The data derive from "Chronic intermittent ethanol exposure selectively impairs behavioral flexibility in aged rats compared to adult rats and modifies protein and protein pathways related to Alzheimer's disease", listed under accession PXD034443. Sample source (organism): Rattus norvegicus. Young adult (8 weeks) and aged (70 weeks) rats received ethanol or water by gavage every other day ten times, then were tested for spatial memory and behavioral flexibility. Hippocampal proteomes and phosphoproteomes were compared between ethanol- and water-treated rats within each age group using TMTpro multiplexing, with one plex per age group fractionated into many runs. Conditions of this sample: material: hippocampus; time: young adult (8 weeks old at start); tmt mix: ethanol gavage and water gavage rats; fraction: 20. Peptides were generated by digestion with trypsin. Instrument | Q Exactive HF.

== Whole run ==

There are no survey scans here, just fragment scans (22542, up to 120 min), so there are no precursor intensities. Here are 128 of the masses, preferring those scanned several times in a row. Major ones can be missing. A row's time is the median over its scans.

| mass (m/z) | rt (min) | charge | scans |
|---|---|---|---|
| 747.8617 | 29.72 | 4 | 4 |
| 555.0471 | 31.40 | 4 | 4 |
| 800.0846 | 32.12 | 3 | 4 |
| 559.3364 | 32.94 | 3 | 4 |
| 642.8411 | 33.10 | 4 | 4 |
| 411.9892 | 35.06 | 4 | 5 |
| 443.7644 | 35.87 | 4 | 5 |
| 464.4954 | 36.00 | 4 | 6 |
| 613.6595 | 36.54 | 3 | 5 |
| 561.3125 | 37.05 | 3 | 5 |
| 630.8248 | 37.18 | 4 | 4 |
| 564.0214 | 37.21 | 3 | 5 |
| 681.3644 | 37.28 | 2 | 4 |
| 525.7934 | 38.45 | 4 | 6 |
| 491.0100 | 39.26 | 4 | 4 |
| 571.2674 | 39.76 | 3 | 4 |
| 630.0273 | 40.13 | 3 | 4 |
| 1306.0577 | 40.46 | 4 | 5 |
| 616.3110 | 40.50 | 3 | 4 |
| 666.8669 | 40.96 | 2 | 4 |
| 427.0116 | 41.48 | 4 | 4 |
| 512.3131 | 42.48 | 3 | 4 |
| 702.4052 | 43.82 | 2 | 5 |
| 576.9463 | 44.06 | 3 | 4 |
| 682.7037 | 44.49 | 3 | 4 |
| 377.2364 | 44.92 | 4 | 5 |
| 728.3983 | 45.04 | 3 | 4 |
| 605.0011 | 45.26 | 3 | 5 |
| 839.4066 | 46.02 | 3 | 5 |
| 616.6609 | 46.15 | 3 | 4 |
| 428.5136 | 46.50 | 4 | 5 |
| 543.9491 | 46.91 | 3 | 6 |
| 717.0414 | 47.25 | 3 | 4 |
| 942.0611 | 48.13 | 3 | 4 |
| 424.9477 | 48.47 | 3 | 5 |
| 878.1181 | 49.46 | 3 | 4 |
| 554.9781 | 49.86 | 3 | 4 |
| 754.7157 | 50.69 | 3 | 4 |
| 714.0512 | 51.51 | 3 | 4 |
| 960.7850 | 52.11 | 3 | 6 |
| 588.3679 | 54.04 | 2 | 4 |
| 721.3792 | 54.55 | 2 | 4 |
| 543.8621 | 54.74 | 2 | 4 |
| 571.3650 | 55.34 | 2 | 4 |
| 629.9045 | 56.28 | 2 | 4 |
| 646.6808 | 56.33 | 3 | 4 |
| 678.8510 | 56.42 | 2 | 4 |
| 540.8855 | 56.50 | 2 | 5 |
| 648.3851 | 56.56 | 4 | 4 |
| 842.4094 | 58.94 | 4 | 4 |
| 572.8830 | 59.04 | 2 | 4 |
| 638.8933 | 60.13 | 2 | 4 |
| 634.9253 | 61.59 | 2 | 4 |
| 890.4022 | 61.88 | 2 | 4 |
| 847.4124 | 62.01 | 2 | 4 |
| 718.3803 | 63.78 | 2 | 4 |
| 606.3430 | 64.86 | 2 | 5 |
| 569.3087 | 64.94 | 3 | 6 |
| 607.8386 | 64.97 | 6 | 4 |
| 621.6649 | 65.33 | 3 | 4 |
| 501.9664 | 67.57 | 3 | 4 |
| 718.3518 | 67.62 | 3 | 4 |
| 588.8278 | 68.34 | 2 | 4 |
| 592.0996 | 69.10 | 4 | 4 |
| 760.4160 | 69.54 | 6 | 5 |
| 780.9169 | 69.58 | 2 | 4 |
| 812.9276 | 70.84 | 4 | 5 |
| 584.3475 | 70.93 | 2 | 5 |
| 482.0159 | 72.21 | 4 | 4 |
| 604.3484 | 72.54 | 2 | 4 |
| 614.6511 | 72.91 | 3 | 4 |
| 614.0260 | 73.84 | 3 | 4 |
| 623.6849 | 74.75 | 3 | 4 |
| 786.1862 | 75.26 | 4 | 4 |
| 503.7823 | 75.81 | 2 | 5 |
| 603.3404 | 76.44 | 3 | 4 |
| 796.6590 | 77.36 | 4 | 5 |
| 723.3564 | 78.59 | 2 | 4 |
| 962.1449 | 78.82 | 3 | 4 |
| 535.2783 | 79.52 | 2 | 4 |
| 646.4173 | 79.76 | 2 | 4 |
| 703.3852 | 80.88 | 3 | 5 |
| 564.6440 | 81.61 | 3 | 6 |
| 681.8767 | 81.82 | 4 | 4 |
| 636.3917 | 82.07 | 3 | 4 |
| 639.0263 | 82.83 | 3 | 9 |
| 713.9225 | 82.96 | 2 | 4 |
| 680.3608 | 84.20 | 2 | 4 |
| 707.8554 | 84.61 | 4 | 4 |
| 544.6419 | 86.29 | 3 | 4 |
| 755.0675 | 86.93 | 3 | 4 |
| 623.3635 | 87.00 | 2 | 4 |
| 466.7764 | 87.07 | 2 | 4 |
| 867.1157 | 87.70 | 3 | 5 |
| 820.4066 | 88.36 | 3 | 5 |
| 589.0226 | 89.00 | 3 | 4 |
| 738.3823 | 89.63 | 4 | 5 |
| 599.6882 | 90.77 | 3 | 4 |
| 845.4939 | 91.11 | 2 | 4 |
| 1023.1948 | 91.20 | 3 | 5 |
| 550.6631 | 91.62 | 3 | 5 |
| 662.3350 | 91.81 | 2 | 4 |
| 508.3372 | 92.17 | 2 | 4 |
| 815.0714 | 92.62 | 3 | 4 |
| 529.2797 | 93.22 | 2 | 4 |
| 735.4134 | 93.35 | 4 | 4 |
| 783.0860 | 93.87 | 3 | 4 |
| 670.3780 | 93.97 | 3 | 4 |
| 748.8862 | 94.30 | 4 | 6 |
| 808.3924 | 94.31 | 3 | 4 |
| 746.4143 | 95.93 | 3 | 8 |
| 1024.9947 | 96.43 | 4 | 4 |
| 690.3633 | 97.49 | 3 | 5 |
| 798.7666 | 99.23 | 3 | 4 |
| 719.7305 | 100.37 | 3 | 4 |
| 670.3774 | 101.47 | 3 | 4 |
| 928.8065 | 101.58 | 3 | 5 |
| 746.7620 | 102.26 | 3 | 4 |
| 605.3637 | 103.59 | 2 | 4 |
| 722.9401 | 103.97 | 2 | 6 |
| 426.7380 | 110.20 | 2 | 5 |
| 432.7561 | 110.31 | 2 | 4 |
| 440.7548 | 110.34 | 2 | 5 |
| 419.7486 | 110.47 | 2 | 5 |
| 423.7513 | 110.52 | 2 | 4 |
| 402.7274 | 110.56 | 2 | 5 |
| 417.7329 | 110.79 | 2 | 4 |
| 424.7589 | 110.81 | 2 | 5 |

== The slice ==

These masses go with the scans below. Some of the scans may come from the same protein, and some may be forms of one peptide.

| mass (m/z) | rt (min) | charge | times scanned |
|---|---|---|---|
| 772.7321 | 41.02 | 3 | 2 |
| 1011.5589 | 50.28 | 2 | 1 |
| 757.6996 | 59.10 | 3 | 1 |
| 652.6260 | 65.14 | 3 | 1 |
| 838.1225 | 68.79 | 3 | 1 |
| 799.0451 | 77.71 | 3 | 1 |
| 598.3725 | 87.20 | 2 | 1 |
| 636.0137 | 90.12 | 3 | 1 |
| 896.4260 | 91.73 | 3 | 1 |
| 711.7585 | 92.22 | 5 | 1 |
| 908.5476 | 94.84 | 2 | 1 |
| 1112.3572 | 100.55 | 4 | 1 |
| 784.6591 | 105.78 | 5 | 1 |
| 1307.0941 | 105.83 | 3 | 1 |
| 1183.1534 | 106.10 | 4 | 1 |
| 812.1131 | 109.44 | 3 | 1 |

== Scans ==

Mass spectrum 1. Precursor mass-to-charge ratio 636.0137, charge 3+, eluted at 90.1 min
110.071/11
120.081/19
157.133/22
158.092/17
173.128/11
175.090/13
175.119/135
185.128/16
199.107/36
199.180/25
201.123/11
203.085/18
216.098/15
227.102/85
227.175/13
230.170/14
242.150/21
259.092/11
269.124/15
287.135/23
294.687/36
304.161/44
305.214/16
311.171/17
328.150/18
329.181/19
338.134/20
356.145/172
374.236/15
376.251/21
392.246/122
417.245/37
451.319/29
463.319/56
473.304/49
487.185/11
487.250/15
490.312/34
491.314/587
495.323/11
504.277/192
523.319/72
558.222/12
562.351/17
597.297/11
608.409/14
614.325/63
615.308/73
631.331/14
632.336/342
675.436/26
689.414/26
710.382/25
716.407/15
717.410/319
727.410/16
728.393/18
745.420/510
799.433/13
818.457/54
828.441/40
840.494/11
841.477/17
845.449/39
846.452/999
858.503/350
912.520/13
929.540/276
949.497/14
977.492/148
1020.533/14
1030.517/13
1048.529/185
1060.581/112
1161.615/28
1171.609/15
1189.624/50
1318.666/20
Marked peaks:
175.119,y1 +R
304.161,y2 +E
417.245,y3 +L
504.277,y4 +S
632.336,y5 +Q
745.420,y6 +L
858.503,y7 +L
929.540,y8 +A
1060.581,y9 +M
1189.624,y10 +E
1318.666,y11 +E
392.246,b1 +[+304.2071]-S
491.314,b2 +V
717.410,b4 +PE
846.452,b5 +E
977.492,b6 +M
1048.529,b7 +A
1161.615,b8 +L
158.092,y1-17
287.135,y2-17
487.250,y4-17
614.325,y5-18
615.308,y5-17
727.410,y6-18
728.393,y6-17
840.494,y7-18
841.477,y7-17
912.520,y8-17
1171.609,y10-18
473.304,b2-18
828.441,b5-18
1030.517,b7-18
463.319,a2
689.414,a4
818.457,a5
949.497,a6
1020.533,a7
157.133,int. AL-28
173.128,int. SL-28
175.090,int. MA-28
185.128,int. AL
199.107,int. PE-28
199.180,int. LL-28
201.123,int. SL
203.085,int. MA
216.098,int. QS
227.102,int. PE
227.175,int. LL
242.150,int. LQ
259.092,int. EE
311.171,int. LQS-18
329.181,int. LQS
338.134,int. PEE-18
356.145,int. PEE
487.185,int. PEEM
558.222,int. PEEMA
305.214,intact tag
Call: [+304.2071]-SVPEEMALLQSLER (firm)

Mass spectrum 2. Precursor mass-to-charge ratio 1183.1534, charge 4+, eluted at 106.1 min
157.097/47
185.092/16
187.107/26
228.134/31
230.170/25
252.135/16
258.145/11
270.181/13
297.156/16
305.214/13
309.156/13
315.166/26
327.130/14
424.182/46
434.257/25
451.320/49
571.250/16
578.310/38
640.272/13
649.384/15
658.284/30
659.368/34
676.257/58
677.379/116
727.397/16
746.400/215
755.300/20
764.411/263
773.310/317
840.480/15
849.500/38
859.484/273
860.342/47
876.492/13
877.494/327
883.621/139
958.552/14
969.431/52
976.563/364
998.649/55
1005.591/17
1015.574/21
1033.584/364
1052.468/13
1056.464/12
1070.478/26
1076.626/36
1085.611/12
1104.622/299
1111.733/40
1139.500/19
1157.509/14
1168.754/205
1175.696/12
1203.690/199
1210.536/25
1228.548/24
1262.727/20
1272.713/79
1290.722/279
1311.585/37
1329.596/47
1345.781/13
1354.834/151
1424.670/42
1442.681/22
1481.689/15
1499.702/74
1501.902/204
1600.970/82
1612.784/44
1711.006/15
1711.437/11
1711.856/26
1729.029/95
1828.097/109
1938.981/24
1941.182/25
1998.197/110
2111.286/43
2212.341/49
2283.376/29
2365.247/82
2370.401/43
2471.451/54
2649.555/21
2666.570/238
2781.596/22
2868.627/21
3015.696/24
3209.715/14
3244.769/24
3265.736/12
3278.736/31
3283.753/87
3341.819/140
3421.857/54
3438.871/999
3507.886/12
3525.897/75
Marked peaks:
451.320,y1 +K[+304.2071]
883.621,y2 +K[+304.2071]
998.649,y3 +D
1111.733,y4 +L
1168.754,y5 +G
1354.834,y6 +W
1501.902,y7 +F
1600.970,y8 +V
1729.029,y9 +Q
1828.097,y10 +V
1941.182,y11 +I
1998.197,y12 +G
2111.286,y13 +L
2212.341,y14 +T
2283.376,y15 +A
2370.401,y16 +S
2471.451,y17 +T
434.257,b1 +[+304.2071]-E
578.310,b3 +GS
677.379,b4 +V
764.411,b5 +S
877.494,b6 +I
976.563,b7 +V
1033.584,b8 +G
1104.622,b9 +A
1203.690,b10 +V
1290.722,b11 +S
1711.006,y9-18
2649.555,y19-18
3421.857,y27-18
1711.437,y27-18(2+)
659.368,b4-18
746.400,b5-18
859.484,b6-18
958.552,b7-18
1015.574,b8-18
1272.713,b11-18
649.384,a4
849.500,a6
1005.591,a8
1076.626,a9
1175.696,a10
1262.727,a11
157.097,int. VG
185.092,int. SP
187.107,int. SV
228.134,int. VQ
252.135,int. PPG
258.145,int. AVS
270.181,int. IVG
309.156,int. PPGG
315.166,int. GAVS
327.130,int. PGGD
424.182,int. PPGGD
571.250,int. PPGGDF
305.214,intact tag
Call: [+304.2071]-EGSVSIVGAVSPPGGDFSDPVTSATLGIVQVFWGLDK[+304.2071]K[+304.2071] (firm)

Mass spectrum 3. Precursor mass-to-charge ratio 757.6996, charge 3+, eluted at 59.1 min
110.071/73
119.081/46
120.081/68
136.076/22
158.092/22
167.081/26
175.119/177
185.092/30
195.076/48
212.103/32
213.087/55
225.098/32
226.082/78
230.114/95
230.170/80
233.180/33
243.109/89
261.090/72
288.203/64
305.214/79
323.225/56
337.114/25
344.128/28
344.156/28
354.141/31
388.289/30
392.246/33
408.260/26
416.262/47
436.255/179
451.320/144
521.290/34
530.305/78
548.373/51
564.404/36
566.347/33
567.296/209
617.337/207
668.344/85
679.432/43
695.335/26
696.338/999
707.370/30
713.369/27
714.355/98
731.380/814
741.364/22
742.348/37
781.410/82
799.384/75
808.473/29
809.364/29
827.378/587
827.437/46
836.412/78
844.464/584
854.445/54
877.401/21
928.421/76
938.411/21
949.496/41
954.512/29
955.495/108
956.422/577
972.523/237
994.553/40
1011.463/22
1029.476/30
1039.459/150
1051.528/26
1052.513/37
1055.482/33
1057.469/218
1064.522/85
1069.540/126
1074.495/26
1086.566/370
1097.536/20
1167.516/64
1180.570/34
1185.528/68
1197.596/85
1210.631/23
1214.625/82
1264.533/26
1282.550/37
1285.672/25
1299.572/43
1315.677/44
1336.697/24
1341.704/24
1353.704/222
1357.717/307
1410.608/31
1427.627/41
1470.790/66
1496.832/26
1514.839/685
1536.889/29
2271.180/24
Marked peaks:
175.119,y1 +R
288.203,y2 +L
416.262,y3 +Q
530.305,y4 +N
617.337,y5 +S
731.380,y6 +N
844.464,y7 +I
972.523,y8 +Q
1086.566,y9 +N
1214.625,y10 +Q
1315.677,y11 +T
436.255,b1 +[+304.2071]-M
567.296,b2 +M
696.338,b3 +E
827.378,b4 +M
956.422,b5 +E
1057.469,b6 +T
1185.528,b7 +Q
1299.572,b8 +N
1427.627,b9 +Q
158.092,y1-17
713.369,y6-18
714.355,y6-17
827.437,y7-17
954.512,y8-18
955.495,y8-17
1069.540,y9-17
1197.596,y10-17
809.364,b4-18
938.411,b5-18
1039.459,b6-18
1167.516,b7-18
1282.550,b8-17
1410.608,b9-17
408.260,a1
668.344,a3
799.384,a4
928.421,a5
1029.476,a6
212.103,int. TQ-18
230.114,int. TQ
243.109,int. QN
261.090,int. ME
344.156,int. TQN
305.214,intact tag
Call: [+304.2071]-MMEMETQNQINSNQLR (firm)
Apparently also in the isolation window: [+304.2071]-SEWELDK[+304.2071] (2+, m/z 757.92): y1 451.320, b2 521.290, y2 566.347, y3 679.432, b3 707.370, y4 808.473, b4 836.412, b5 949.496, y5 994.553, b6 1064.522

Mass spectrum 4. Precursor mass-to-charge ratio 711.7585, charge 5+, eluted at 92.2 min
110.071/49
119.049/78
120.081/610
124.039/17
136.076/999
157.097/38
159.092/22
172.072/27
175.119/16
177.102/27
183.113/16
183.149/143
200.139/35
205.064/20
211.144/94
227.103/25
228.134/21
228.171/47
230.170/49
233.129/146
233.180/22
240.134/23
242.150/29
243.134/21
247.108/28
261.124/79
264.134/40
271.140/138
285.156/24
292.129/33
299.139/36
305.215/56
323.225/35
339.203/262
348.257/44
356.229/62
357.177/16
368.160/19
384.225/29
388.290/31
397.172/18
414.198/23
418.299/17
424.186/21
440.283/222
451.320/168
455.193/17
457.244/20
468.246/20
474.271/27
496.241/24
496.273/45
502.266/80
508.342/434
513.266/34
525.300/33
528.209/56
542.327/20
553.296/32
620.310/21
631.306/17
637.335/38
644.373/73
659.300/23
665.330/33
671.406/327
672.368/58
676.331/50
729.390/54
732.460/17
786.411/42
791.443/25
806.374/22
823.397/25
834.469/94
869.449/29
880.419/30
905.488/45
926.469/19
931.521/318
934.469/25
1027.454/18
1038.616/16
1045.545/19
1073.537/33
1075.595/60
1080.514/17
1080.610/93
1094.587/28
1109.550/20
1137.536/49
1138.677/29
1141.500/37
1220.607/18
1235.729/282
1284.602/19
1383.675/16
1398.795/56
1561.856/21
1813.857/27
Marked peaks:
451.320,y1 +K[+304.2071]
508.342,y2 +G
671.406,y3 +Y
834.469,y4 +Y
931.521,y5 +P
1094.587,y6 +Y
172.072,int. GN
183.149,int. PL-28
200.139,int. NI-28
205.064,int. GM[+15.9949]
211.144,int. PL
228.134,int. NI
233.129,int. YP-28
242.150,int. LQ
243.134,int. IE
261.124,int. YP
264.134,int. QY-28
285.156,int. GNI
292.129,int. QY
339.203,int. PLQ
357.177,int. NIE
368.160,int. YFG
414.198,int. GNIE
424.186,int. YYP
455.193,int. QYY
502.266,int. PLQY
665.330,int. PLQYY
120.081,imm F
136.076,imm Y
305.215,intact tag
Call: [+304.2071]-VGNIEYFGM[+15.9949]GGFYGFPLQYYPYYGK[+304.2071] (good)

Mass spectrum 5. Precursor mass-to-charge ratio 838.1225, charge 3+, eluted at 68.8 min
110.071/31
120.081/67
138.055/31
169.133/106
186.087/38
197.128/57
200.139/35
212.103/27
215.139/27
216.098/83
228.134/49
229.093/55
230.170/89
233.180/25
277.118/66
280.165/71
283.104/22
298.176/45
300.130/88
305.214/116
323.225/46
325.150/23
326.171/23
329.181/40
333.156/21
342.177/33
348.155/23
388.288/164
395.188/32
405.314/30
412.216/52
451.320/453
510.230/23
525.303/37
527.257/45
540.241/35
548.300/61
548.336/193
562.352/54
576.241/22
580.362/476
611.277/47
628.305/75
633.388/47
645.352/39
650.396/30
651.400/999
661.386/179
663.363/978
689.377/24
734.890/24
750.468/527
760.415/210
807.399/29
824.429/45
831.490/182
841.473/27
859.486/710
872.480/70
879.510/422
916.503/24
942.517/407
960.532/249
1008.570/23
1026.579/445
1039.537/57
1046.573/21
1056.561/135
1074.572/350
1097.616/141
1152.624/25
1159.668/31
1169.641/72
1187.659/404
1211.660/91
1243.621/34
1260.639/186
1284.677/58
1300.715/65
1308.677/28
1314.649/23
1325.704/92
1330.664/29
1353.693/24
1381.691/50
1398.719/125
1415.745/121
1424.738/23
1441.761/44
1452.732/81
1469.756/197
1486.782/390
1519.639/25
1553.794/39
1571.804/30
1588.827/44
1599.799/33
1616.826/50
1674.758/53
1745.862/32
Marked peaks:
451.320,y1 +K[+304.2071]
580.362,y2 +E
651.400,y3 +A
750.468,y4 +V
879.510,y5 +E
1026.579,y6 +F
1097.616,y7 +A
1211.660,y8 +N
1325.704,y9 +N
548.336,b2 +K[+304.2071]D
663.363,b3 +D
760.415,b4 +P
859.486,b5 +V
960.532,b6 +T
1074.572,b7 +N
1187.659,b8 +L
1415.745,b10 +NN
1486.782,b11 +A
562.352,y2-18
633.388,y3-18
1008.570,y6-18
1308.677,y9-17
916.503,y14-18(2+)
645.352,b3-18
841.473,b5-18
942.517,b6-18
1056.561,b7-18
1169.641,b8-18
1284.677,b9-17
1398.719,b10-17
1469.756,b11-17
734.890,b11-18(2+)
1616.826,b12-17
1745.862,b13-17
405.314,a1
831.490,a5
1046.573,a7
1159.668,a8
169.133,int. PV-28
186.087,int. NA
197.128,int. PV
200.139,int. NL-28
216.098,int. TN
228.134,int. NL
229.093,int. NN
277.118,int. FE
280.165,int. PVT-18
298.176,int. PVT
300.130,int. NNA
329.181,int. TNL
333.156,int. NAF
342.177,int. NLN
348.155,int. AFE
412.216,int. PVTN
525.303,int. PVTNL
120.081,imm F
305.214,intact tag
Call: K[+304.2071]DDPVTNLNNAFEVAEK[+304.2071] (firm)

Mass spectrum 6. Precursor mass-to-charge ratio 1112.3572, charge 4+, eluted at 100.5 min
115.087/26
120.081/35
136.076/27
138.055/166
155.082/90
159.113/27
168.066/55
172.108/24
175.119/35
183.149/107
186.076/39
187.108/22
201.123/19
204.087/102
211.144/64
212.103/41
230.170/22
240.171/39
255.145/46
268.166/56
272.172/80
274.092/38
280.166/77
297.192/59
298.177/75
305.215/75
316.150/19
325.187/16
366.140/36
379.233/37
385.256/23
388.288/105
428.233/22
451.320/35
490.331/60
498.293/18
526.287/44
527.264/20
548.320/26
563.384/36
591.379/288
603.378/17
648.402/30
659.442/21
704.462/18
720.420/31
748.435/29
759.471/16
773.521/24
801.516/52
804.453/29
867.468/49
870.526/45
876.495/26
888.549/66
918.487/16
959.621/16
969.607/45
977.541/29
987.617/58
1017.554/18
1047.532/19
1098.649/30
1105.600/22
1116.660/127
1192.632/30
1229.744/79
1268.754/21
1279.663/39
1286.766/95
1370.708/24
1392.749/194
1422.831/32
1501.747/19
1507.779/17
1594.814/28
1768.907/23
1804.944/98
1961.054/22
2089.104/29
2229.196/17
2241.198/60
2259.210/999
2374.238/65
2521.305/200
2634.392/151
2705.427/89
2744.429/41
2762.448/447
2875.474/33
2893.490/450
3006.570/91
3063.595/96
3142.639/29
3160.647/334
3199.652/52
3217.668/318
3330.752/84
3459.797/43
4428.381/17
Marked peaks:
175.119,y1 +R
272.172,y2 +P
385.256,y3 +I
548.320,y4 +Y
748.435,y6 +SI
876.495,y7 +Q
977.541,y8 +T
1105.600,y9 +Q
1192.632,y10 +S
1279.663,y11 +S
1392.749,y12 +I
1507.779,y13 +D
1594.814,y14 +S
1804.944,y16 +PL
1961.054,y17 +R
2089.104,y18 +Q
2259.210,y20 +GI
2374.238,y21 +D
2521.305,y22 +F
2634.392,y23 +I
2705.427,y24 +A
2762.448,y25 +G
2893.490,y26 +M
3006.570,y27 +I
3063.595,y28 +G
3160.647,y29 +P
3217.668,y30 +G
3330.752,y31 +L
3459.797,y32 +E
591.379,b3 +TGK[+304.2071]
801.516,b5 +PL
888.549,b6 +S
987.617,b7 +V
1116.660,b8 +E
1229.744,b9 +L
1286.766,b10 +G
255.145,y2-17
2241.198,y20-18
2744.429,y25-18
2875.474,y26-18
3142.639,y29-18
3199.652,y30-18
969.607,b7-18
1098.649,b8-18
1268.754,b10-18
1422.831,b12-18
563.384,a3
773.521,a5
959.621,a7
155.082,int. GP
159.113,int. SV-28
183.149,int. PL-28
187.108,int. SV
201.123,int. LS
211.144,int. PL
212.103,int. GPG
268.166,int. LGP
280.166,int. PLS-18
298.177,int. PLS
316.150,int. SVE
325.187,int. LGPG
490.331,int. GK[+304.2071]
526.287,int. PLSVE
527.264,int. PGIMGA
120.081,imm F
136.076,imm Y
305.215,intact tag
Call: TGK[+304.2071]PLSVELGPGIMGAIFDGIQRPLSDISSQTQSIYIPR (firm)

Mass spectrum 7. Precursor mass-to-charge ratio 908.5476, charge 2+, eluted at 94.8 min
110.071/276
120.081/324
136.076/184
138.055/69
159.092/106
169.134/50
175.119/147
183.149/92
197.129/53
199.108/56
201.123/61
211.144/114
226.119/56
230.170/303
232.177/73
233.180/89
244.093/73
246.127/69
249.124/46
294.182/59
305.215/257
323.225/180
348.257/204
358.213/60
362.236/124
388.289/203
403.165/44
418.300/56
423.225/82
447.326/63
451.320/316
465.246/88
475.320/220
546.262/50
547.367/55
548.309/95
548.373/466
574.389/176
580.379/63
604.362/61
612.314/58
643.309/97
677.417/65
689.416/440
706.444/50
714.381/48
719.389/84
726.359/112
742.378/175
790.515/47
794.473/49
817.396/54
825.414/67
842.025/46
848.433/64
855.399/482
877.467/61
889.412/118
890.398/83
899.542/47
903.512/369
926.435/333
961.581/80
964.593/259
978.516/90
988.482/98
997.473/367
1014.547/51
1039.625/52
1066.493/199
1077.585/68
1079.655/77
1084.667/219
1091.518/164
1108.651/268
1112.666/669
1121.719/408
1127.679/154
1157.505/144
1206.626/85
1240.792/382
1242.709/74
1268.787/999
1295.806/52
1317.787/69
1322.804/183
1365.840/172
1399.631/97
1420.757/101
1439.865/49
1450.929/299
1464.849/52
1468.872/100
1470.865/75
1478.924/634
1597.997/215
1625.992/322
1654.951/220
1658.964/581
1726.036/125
Marked peaks:
548.309,y5
1127.679,y7 +K[+304.2071]F
1242.709,y8 +D
362.236,b1 +[+304.2071]-G
475.320,b2 +L
574.389,b3 +V
689.416,b4 +D
1121.719,b5 +K[+304.2071]
1268.787,b6 +F
1365.840,b7 +P
1478.924,b8 +L
1625.992,b9 +F
447.326,a2
1240.792,a6
1450.929,a8
1597.997,a9
899.542,p-18(2+)
358.213,int. FPL
790.515,int. K[+304.2071]FPL
794.473,int. VDK[+304.2071]F
120.081,imm F
305.215,intact tag
Call: [+304.2071]-GLVDK[+304.2071]FPLFTA (firm)

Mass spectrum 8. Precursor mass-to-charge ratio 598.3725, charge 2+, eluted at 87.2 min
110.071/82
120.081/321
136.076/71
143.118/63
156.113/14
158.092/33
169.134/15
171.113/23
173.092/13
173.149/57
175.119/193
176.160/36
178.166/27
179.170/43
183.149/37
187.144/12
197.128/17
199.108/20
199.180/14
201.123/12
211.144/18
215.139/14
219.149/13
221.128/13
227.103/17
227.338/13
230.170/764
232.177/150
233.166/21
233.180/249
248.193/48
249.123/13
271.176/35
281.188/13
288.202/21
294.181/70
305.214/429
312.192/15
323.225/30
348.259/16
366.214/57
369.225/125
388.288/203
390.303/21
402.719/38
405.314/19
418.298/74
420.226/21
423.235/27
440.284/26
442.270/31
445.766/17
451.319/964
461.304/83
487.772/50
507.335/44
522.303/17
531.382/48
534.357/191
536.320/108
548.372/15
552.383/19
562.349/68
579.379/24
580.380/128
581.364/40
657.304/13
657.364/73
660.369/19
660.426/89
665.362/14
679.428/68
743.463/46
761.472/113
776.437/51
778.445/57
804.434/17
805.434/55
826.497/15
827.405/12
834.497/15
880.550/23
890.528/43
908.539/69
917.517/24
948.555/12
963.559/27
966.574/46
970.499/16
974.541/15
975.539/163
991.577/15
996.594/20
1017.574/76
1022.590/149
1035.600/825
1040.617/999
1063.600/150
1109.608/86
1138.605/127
Marked peaks:
175.119,y1 +R
288.202,y2 +L
536.320,y4 +TF
665.362,y5 +E
778.445,y6 +L
418.298,b1 +[+304.2071]-L
531.382,b2 +L
660.426,b3 +E
761.472,b4 +T
908.539,b5 +F
158.092,y1-17
271.176,y2-17
743.463,b4-18
890.528,b5-18
390.303,a1
880.550,a5
120.081,imm F
305.214,intact tag
Call: [+304.2071]-LLETFLR (good)

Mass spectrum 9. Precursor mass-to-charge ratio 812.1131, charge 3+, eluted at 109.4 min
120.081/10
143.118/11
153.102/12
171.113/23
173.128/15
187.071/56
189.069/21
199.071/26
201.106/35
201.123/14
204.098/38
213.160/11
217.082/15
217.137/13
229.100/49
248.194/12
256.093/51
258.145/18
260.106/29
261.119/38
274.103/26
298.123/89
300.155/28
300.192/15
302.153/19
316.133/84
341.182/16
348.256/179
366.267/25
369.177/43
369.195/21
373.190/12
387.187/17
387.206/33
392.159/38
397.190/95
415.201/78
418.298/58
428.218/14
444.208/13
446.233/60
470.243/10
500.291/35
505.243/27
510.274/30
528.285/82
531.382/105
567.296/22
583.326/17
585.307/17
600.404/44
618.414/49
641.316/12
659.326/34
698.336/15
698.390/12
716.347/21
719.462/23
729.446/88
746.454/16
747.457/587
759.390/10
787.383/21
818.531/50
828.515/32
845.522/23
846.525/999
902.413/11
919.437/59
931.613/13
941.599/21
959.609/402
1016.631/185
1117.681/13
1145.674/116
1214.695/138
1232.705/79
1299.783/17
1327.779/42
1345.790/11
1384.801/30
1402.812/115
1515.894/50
Marked peaks:
204.098,y2 +AN
261.119,y3 +G
392.159,y4 +M
505.243,y5 +L
919.437,y9
418.298,b1 +[+304.2071]-L
531.382,b2 +I
618.414,b3 +S
747.457,b4 +E
846.525,b5 +V
959.609,b6 +I
1016.631,b7 +G
1145.674,b8 +E
1232.705,b9 +S
1345.790,b10 +L
1402.812,b11 +G
1515.894,b12 +I
187.071,y2-17
902.413,y9-17
600.404,b3-18
729.446,b4-18
828.515,b5-18
941.599,b6-18
1214.695,b9-18
1327.779,b10-18
1384.801,b11-18
719.462,a4
818.531,a5
931.613,a6
1117.681,a8
143.118,int. IG-28
171.113,int. IG
173.128,int. IS-28
189.069,int. MG
199.071,int. SE-18
201.106,int. PM-28
201.123,int. IS
213.160,int. VI
217.082,int. SE
229.100,int. PM
256.093,int. GES-18
258.145,int. SLG
260.106,int. MGA
274.103,int. GES
298.123,int. PMS-18
300.155,int. IGE
300.192,int. SVL
302.153,int. LMG
316.133,int. PMS
373.190,int. LMGA
387.187,int. IGES
415.201,int. PMSV
528.285,int. PMSVL
659.326,int. PMSVLM
Call: [+304.2071]-LISEVIGESLGIPMSVLMGAN (firm)

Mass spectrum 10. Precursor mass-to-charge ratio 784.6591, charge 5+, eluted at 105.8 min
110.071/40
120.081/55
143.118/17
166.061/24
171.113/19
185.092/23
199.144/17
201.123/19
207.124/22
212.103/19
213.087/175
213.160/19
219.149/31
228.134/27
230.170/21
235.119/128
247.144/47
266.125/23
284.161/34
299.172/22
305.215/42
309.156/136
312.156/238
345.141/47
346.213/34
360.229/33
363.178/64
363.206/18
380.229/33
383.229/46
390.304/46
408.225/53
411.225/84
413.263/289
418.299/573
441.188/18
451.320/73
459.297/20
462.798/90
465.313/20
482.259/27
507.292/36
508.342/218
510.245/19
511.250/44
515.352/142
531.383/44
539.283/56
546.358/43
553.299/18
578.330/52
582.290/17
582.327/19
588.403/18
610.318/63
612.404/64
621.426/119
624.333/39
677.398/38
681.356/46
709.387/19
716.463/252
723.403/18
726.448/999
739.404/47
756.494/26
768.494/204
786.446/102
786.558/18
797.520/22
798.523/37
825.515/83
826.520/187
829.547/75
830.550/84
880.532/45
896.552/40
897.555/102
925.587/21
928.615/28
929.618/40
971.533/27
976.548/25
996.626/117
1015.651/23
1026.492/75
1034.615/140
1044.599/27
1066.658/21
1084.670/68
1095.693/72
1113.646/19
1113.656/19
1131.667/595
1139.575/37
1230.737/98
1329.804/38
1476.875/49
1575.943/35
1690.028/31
Marked peaks:
451.320,y1 +K[+304.2071]
508.342,y2 +G
621.426,y3 +I
768.494,y4 +F
896.552,y5 +Q
418.299,b1 +[+304.2071]-L
515.352,b2 +P
612.404,b3 +P
726.448,b4 +N
825.515,b5 +V
1113.646,y7-17
390.304,a1
797.520,a5
299.172,int. VQA
309.156,int. PPN
312.156,int. VPD
345.141,int. TGAD
346.213,int. VFV
360.229,int. LVF
363.178,int. PHQ
408.225,int. PPNV
411.225,int. VPDV
459.297,int. LVFV
507.292,int. PPNVV
510.245,int. PHQF
539.283,int. PDVVQ
578.330,int. PPNVVA
610.318,int. PDVVQA
110.071,imm H
120.081,imm F
305.215,intact tag
Call: [+304.2071]-LPPNVVAVPDVVQAATGADILVFVVPHQFIGK[+304.2071] (good)

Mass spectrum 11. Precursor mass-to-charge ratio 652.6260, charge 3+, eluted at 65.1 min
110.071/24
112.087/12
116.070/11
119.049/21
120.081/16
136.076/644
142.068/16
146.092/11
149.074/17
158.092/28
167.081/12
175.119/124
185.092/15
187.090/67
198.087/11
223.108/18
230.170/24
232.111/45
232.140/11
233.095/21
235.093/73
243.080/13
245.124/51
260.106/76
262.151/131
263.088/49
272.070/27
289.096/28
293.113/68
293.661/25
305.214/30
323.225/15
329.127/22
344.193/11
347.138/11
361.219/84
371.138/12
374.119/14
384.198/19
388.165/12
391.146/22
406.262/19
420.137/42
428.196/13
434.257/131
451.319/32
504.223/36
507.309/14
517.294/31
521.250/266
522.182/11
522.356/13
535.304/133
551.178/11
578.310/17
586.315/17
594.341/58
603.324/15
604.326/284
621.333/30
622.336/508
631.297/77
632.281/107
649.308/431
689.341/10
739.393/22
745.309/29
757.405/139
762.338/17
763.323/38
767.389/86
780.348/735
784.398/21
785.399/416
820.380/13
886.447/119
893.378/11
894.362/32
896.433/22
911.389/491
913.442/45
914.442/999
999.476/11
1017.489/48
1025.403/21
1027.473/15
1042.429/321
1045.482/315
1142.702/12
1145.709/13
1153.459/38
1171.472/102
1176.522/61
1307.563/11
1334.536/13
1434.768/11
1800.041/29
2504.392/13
Marked peaks:
175.119,y1 +R
262.151,y2 +S
361.219,y3 +V
521.250,y4 +C[+57.0215]
649.308,y5 +Q
780.348,y6 +M
911.389,y7 +M
1042.429,y8 +M
1171.472,y9 +E
1334.536,y10 +Y
434.257,b1 +[+304.2071]-E
535.304,b2 +T
622.336,b3 +S
785.399,b4 +Y
914.442,b5 +E
1045.482,b6 +M
1176.522,b7 +M
1307.563,b8 +M
158.092,y1-17
245.124,y2-17
344.193,y3-17
504.223,y4-17
631.297,y5-18
632.281,y5-17
762.338,y6-18
763.323,y6-17
893.378,y7-18
894.362,y7-17
1025.403,y8-17
1153.459,y9-18
517.294,b2-18
604.326,b3-18
767.389,b4-18
896.433,b5-18
1027.473,b6-18
406.262,a1
507.309,a2
594.341,a3
757.405,a4
886.447,a5
1017.489,a6
232.111,int. MQ-28
235.093,int. MM-28
260.106,int. MQ
263.088,int. MM
289.096,int. QC[+57.0215]
293.113,int. YE
329.127,int. C[+57.0215]VS-18
347.138,int. C[+57.0215]VS
388.165,int. QC[+57.0215]V
391.146,int. MMQ
420.137,int. MQC[+57.0215]
551.178,int. MMQC[+57.0215]
112.087,imm R-17
136.076,imm Y
305.214,intact tag
Call: [+304.2071]-ETSYEMMMQC[+57.0215]VSR (firm)

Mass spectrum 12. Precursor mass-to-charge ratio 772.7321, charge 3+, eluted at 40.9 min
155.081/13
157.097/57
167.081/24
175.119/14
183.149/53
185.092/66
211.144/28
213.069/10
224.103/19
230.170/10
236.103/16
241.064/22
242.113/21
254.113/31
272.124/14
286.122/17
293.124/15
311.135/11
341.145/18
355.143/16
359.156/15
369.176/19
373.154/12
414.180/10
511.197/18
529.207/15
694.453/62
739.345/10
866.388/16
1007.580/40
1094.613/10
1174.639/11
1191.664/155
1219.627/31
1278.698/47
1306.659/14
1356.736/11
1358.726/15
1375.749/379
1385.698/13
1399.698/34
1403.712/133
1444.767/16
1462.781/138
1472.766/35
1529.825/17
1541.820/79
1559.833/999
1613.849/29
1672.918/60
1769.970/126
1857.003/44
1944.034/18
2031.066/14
Marked peaks:
175.119,y1 +R
694.453,y3 +SK[+304.2071]
1007.580,y6 +PTD
1094.613,y7 +S
1191.664,y8 +P
1278.698,y9 +S
1375.749,y10 +P
1462.781,y11 +S
1559.833,y12 +P
1672.918,y13 +I
1769.970,y14 +P
1857.003,y15 +S
1944.034,y16 +S
2031.066,y17 +S
286.122,b3 +MGP
373.154,b4 +S
1174.639,y8-17
1358.726,y10-17
1444.767,y11-18
1541.820,y12-18
355.143,b4-18
529.207,b6-18
739.345,b8-18
155.081,int. GP
157.097,int. PS-28
167.081,int. PS-18
183.149,int. PI-28
185.092,int. PS
211.144,int. PI
224.103,int. GPS-18
242.113,int. GPS
254.113,int. PSS-18
272.124,int. PSS
359.156,int. PSSS
369.176,int. PSPS
Call: MGPSSSPIPSPSPSPTDSK[+304.2071]R (firm)

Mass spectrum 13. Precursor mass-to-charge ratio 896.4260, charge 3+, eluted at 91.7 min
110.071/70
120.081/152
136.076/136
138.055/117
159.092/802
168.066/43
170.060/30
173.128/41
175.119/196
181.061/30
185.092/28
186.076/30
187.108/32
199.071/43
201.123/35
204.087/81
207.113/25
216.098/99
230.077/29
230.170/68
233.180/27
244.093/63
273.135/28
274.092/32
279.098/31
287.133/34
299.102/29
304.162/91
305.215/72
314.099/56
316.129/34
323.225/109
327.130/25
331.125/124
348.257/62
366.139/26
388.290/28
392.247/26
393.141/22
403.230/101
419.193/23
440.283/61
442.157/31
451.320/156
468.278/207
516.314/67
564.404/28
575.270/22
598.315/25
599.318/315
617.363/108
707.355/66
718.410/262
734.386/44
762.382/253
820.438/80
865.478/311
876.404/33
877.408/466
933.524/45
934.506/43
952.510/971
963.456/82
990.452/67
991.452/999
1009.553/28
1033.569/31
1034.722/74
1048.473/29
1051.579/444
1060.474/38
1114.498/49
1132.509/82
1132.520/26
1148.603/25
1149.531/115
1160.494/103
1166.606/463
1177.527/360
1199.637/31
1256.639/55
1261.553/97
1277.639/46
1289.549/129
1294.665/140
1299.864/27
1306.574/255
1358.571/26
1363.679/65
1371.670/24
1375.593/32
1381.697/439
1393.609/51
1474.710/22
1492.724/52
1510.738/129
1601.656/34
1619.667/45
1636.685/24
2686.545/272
Marked peaks:
175.119,y1 +R
304.162,y2 +E
403.230,y3 +V
516.314,y4 +L
617.363,y5 +T
718.410,y6 +T
865.478,y7 +F
952.510,y8 +S
1051.579,y9 +V
1166.606,y10 +D
1294.665,y11 +Q
1381.697,y12 +S
1510.738,y13 +E
963.456,y16(2+) +DNW
468.278,b1 +[+304.2071]-Y
599.318,b2 +M
762.382,b3 +Y
877.408,b4 +D
991.452,b5 +N
1177.527,b6 +W
1306.574,b7 +E
1393.609,b8 +S
1636.685,b10 +QD
287.133,y2-17
934.506,y8-18
1033.569,y9-18
1148.603,y10-18
1277.639,y11-17
1363.679,y12-18
1492.724,y13-18
1160.494,b6-17
1289.549,b7-17
1375.593,b8-18
1619.667,b10-17
440.283,a1
734.386,a3
1149.531,a6
187.108,int. VS
216.098,int. SQ
230.077,int. DN
244.093,int. QD
279.098,int. YD
316.129,int. WE
331.125,int. SQD
393.141,int. YDN
120.081,imm F
136.076,imm Y
159.092,imm W
305.215,intact tag
Call: [+304.2071]-YMYDNWESQDVSFTTLVER (firm)

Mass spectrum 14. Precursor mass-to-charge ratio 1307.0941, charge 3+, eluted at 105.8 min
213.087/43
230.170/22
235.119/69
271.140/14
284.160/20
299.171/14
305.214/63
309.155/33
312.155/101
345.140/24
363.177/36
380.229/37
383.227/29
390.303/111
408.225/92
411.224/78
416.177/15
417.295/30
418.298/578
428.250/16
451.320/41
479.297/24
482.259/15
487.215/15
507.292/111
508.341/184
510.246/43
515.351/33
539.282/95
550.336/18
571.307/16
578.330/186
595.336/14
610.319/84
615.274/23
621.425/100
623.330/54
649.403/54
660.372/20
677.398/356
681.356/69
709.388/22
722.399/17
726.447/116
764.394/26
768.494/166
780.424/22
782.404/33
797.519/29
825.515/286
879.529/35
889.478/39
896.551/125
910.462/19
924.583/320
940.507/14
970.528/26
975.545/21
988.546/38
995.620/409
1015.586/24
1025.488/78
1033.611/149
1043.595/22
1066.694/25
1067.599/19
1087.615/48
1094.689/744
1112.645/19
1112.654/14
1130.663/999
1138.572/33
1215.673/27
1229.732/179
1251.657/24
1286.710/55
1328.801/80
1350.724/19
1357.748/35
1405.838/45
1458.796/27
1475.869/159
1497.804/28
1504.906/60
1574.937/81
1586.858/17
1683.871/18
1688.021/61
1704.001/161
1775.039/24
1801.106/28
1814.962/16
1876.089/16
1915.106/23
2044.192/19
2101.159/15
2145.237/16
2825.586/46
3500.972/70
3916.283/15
The same neutral mass as scan 10, at another charge and at about the same time. The peaks in common include that scan's b2, b4, b5, y1, y2, y3, y4 and y5.
Marked peaks:
451.320,y1 +K[+304.2071]
508.341,y2 +G
621.425,y3 +I
768.494,y4 +F
896.551,y5 +Q
1033.611,y6 +H
1130.663,y7 +P
1229.732,y8 +V
1328.801,y9 +V
1475.869,y10 +F
1574.937,y11 +V
1688.021,y12 +L
1801.106,y13 +I
2044.192,y16 +GAD
2145.237,y17 +T
2825.586,y24
418.298,b1 +[+304.2071]-L
515.351,b2 +P
726.447,b4 +PN
825.515,b5 +V
924.583,b6 +V
995.620,b7 +A
1094.689,b8 +V
1405.838,b11 +PDV
1504.906,b12 +V
1704.001,b14 +QA
1775.039,b15 +A
1876.089,b16 +T
879.529,y5-17
1915.106,b17-18
2101.159,b19-18
390.303,a1
797.519,a5
1066.694,a8
213.087,int. PD
235.119,int. PH
271.140,int. QAA
299.171,int. VQA
309.155,int. PPN
312.155,int. VPD
345.140,int. TGAD
363.177,int. PHQ
408.225,int. PPNV
411.224,int. VPDV
507.292,int. PPNVV
510.246,int. PHQF
539.282,int. PDVVQ
578.330,int. PPNVVA
610.319,int. PDVVQA
623.330,int. PHQFI
305.214,intact tag
Call: [+304.2071]-LPPNVVAVPDVVQAATGADILVFVVPHQFIGK[+304.2071] (firm)

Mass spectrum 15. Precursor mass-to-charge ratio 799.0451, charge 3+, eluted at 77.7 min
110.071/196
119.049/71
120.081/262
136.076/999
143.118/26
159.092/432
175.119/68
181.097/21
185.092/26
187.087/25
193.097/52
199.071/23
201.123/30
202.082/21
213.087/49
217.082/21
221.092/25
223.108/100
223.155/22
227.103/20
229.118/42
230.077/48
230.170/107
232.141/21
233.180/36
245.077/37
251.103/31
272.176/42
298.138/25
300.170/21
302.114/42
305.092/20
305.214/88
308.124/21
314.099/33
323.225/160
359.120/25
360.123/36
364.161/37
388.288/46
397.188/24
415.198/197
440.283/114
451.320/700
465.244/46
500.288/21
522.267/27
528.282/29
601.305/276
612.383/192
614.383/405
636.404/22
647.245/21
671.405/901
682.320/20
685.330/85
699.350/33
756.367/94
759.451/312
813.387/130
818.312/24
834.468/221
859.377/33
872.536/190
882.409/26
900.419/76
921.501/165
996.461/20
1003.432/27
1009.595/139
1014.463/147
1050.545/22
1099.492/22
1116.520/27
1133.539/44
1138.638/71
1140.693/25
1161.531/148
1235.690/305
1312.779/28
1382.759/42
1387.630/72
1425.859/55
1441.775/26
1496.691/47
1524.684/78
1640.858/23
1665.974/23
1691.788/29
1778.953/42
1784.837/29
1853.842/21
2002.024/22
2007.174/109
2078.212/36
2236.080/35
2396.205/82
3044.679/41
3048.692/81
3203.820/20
Marked peaks:
451.320,y1 +K[+304.2071]
614.383,y2 +Y
671.405,y3 +G
834.468,y4 +Y
921.501,y5 +S
1050.545,y6 +E
229.118,b2 +LD
415.198,b3 +W
528.282,b4 +L
699.350,b6 +GN
859.377,b7 +C[+57.0215]
1003.432,b9 +SG
1116.520,b10 +L
397.188,b3-18
682.320,b6-17
1099.492,b10-17
201.123,a2
500.288,a4
193.097,int. YG-28
199.071,int. ES-18
202.082,int. ND-28
217.082,int. ES
221.092,int. YG
223.108,int. SY-28
230.077,int. ND
245.077,int. DE
251.103,int. SY
272.176,int. WL-28
300.170,int. WL
302.114,int. DW
305.092,int. C[+57.0215]SG
308.124,int. SYG
359.120,int. NDE
136.076,imm Y
159.092,imm W
305.214,intact tag
Call: LDWLGNC[+57.0215]SGLNDESYGYK[+304.2071] (firm)

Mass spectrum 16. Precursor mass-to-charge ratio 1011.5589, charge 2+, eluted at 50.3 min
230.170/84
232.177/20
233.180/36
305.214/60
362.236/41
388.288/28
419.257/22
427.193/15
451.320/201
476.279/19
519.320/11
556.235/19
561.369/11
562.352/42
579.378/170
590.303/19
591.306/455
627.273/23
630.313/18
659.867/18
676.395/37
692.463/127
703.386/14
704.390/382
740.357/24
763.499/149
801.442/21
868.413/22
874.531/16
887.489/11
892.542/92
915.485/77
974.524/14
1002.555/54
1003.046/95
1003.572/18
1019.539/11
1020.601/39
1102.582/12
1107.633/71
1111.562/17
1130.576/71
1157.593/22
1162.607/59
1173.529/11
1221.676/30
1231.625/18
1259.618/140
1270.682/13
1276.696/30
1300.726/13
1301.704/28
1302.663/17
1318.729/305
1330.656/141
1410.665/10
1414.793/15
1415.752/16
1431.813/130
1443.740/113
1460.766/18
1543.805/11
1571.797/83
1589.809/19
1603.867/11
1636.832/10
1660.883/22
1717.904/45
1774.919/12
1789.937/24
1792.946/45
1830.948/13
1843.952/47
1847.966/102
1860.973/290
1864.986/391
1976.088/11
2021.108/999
Marked peaks:
451.320,y1 +K[+304.2071]
579.378,y2 +Q
692.463,y3 +L
763.499,y4 +A
892.542,y5 +E
1020.601,y6 +Q
1107.633,y7 +S
1221.676,y8 +N
1318.729,y9 +P
659.867,y9(2+)
1431.813,y10 +L
1603.867,y12 +GD
1660.883,y13 +G
362.236,b1 +[+304.2071]-G
419.257,b2 +G
476.279,b3 +G
591.306,b4 +D
704.390,b5 +L
801.442,b6 +P
915.485,b7 +N
1130.576,b9 +SQ
1259.618,b10 +E
1330.656,b11 +A
1443.740,b12 +L
1571.797,b13 +Q
561.369,y2-18
562.352,y2-17
874.531,y5-18
1003.572,y6-17
1300.726,y9-18
1301.704,y9-17
1414.793,y10-17
676.395,a5
887.489,a7
1102.582,a9
1231.625,a10
1302.663,a11
1415.752,a12
1543.805,a13
1002.555,p-18(2+)
1003.046,p-17(2+)
427.193,int. PNSQ
556.235,int. PNSQE
627.273,int. PNSQEA
305.214,intact tag
Call: [+304.2071]-GGGDLPNSQEALQK[+304.2071] (firm)

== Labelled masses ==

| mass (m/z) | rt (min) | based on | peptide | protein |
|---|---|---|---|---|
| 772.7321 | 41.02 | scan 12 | MGPSSSPIPSPSPSPTDSK[+304.2071]R | Prkcg |
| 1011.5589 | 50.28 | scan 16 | [+304.2071]-GGGDLPNSQEALQK[+304.2071] | Ddah2 |
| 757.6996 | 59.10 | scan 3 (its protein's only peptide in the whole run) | [+304.2071]-MMEMETQNQINSNQLR | Evi5 (rests on one peptide) |
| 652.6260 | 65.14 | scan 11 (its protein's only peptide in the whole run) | [+304.2071]-ETSYEMMMQC[+57.0215]VSR | Mtch1 (rests on one peptide) |
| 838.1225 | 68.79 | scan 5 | K[+304.2071]DDPVTNLNNAFEVAEK[+304.2071] | Actn4 |
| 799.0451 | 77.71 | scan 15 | LDWLGNC[+57.0215]SGLNDESYGYK[+304.2071] | Atp1b1 |
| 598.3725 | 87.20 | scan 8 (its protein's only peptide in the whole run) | [+304.2071]-LLETFLR | Xkr7 (rests on one peptide) |
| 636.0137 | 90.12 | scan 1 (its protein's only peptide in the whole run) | [+304.2071]-SVPEEMALLQSLER | Lrrc40 (rests on one peptide) |
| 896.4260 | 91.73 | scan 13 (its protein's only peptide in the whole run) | [+304.2071]-YMYDNWESQDVSFTTLVER | Gfpt1 (rests on one peptide) |
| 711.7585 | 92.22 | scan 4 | [+304.2071]-VGNIEYFGM[+15.9949]GGFYGFPLQYYPYYGK[+304.2071] | Atp1b1 |
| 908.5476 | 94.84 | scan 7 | [+304.2071]-GLVDK[+304.2071]FPLFTA | Gpd1 |
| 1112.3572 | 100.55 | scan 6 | TGK[+304.2071]PLSVELGPGIMGAIFDGIQRPLSDISSQTQSIYIPR | Atp6v1a |
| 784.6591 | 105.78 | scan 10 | [+304.2071]-LPPNVVAVPDVVQAATGADILVFVVPHQFIGK[+304.2071] | Gpd1 |
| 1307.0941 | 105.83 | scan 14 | [+304.2071]-LPPNVVAVPDVVQAATGADILVFVVPHQFIGK[+304.2071] | Gpd1 |
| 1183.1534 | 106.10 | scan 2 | [+304.2071]-EGSVSIVGAVSPPGGDFSDPVTSATLGIVQVFWGLDK[+304.2071]K[+304.2071] | Atp6v1a |
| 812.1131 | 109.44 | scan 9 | [+304.2071]-LISEVIGESLGIPMSVLMGAN | Gpd1 |

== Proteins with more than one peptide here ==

- Scans 2 and 6: 2 peptides of V-type proton ATPase catalytic subunit A (Atp6v1a, A0A1W2Q641). These scans cover residues 128-166 and 447-484 of its 663 residues.
- Scans 4 and 15: 2 peptides of Sodium/potassium-transporting ATPase subunit beta-1 (Atp1b1, P07340). These scans cover residues 153-170 and 225-249 of its 304 residues.
- Scans 7, 9, 10 and 14: 3 peptides of Glycerol-3-phosphate dehydrogenase [NAD(+)], cytoplasmic (Gpd1, O35077). These scans cover residues 69-100, 131-151 and 314-324 of its 349 residues.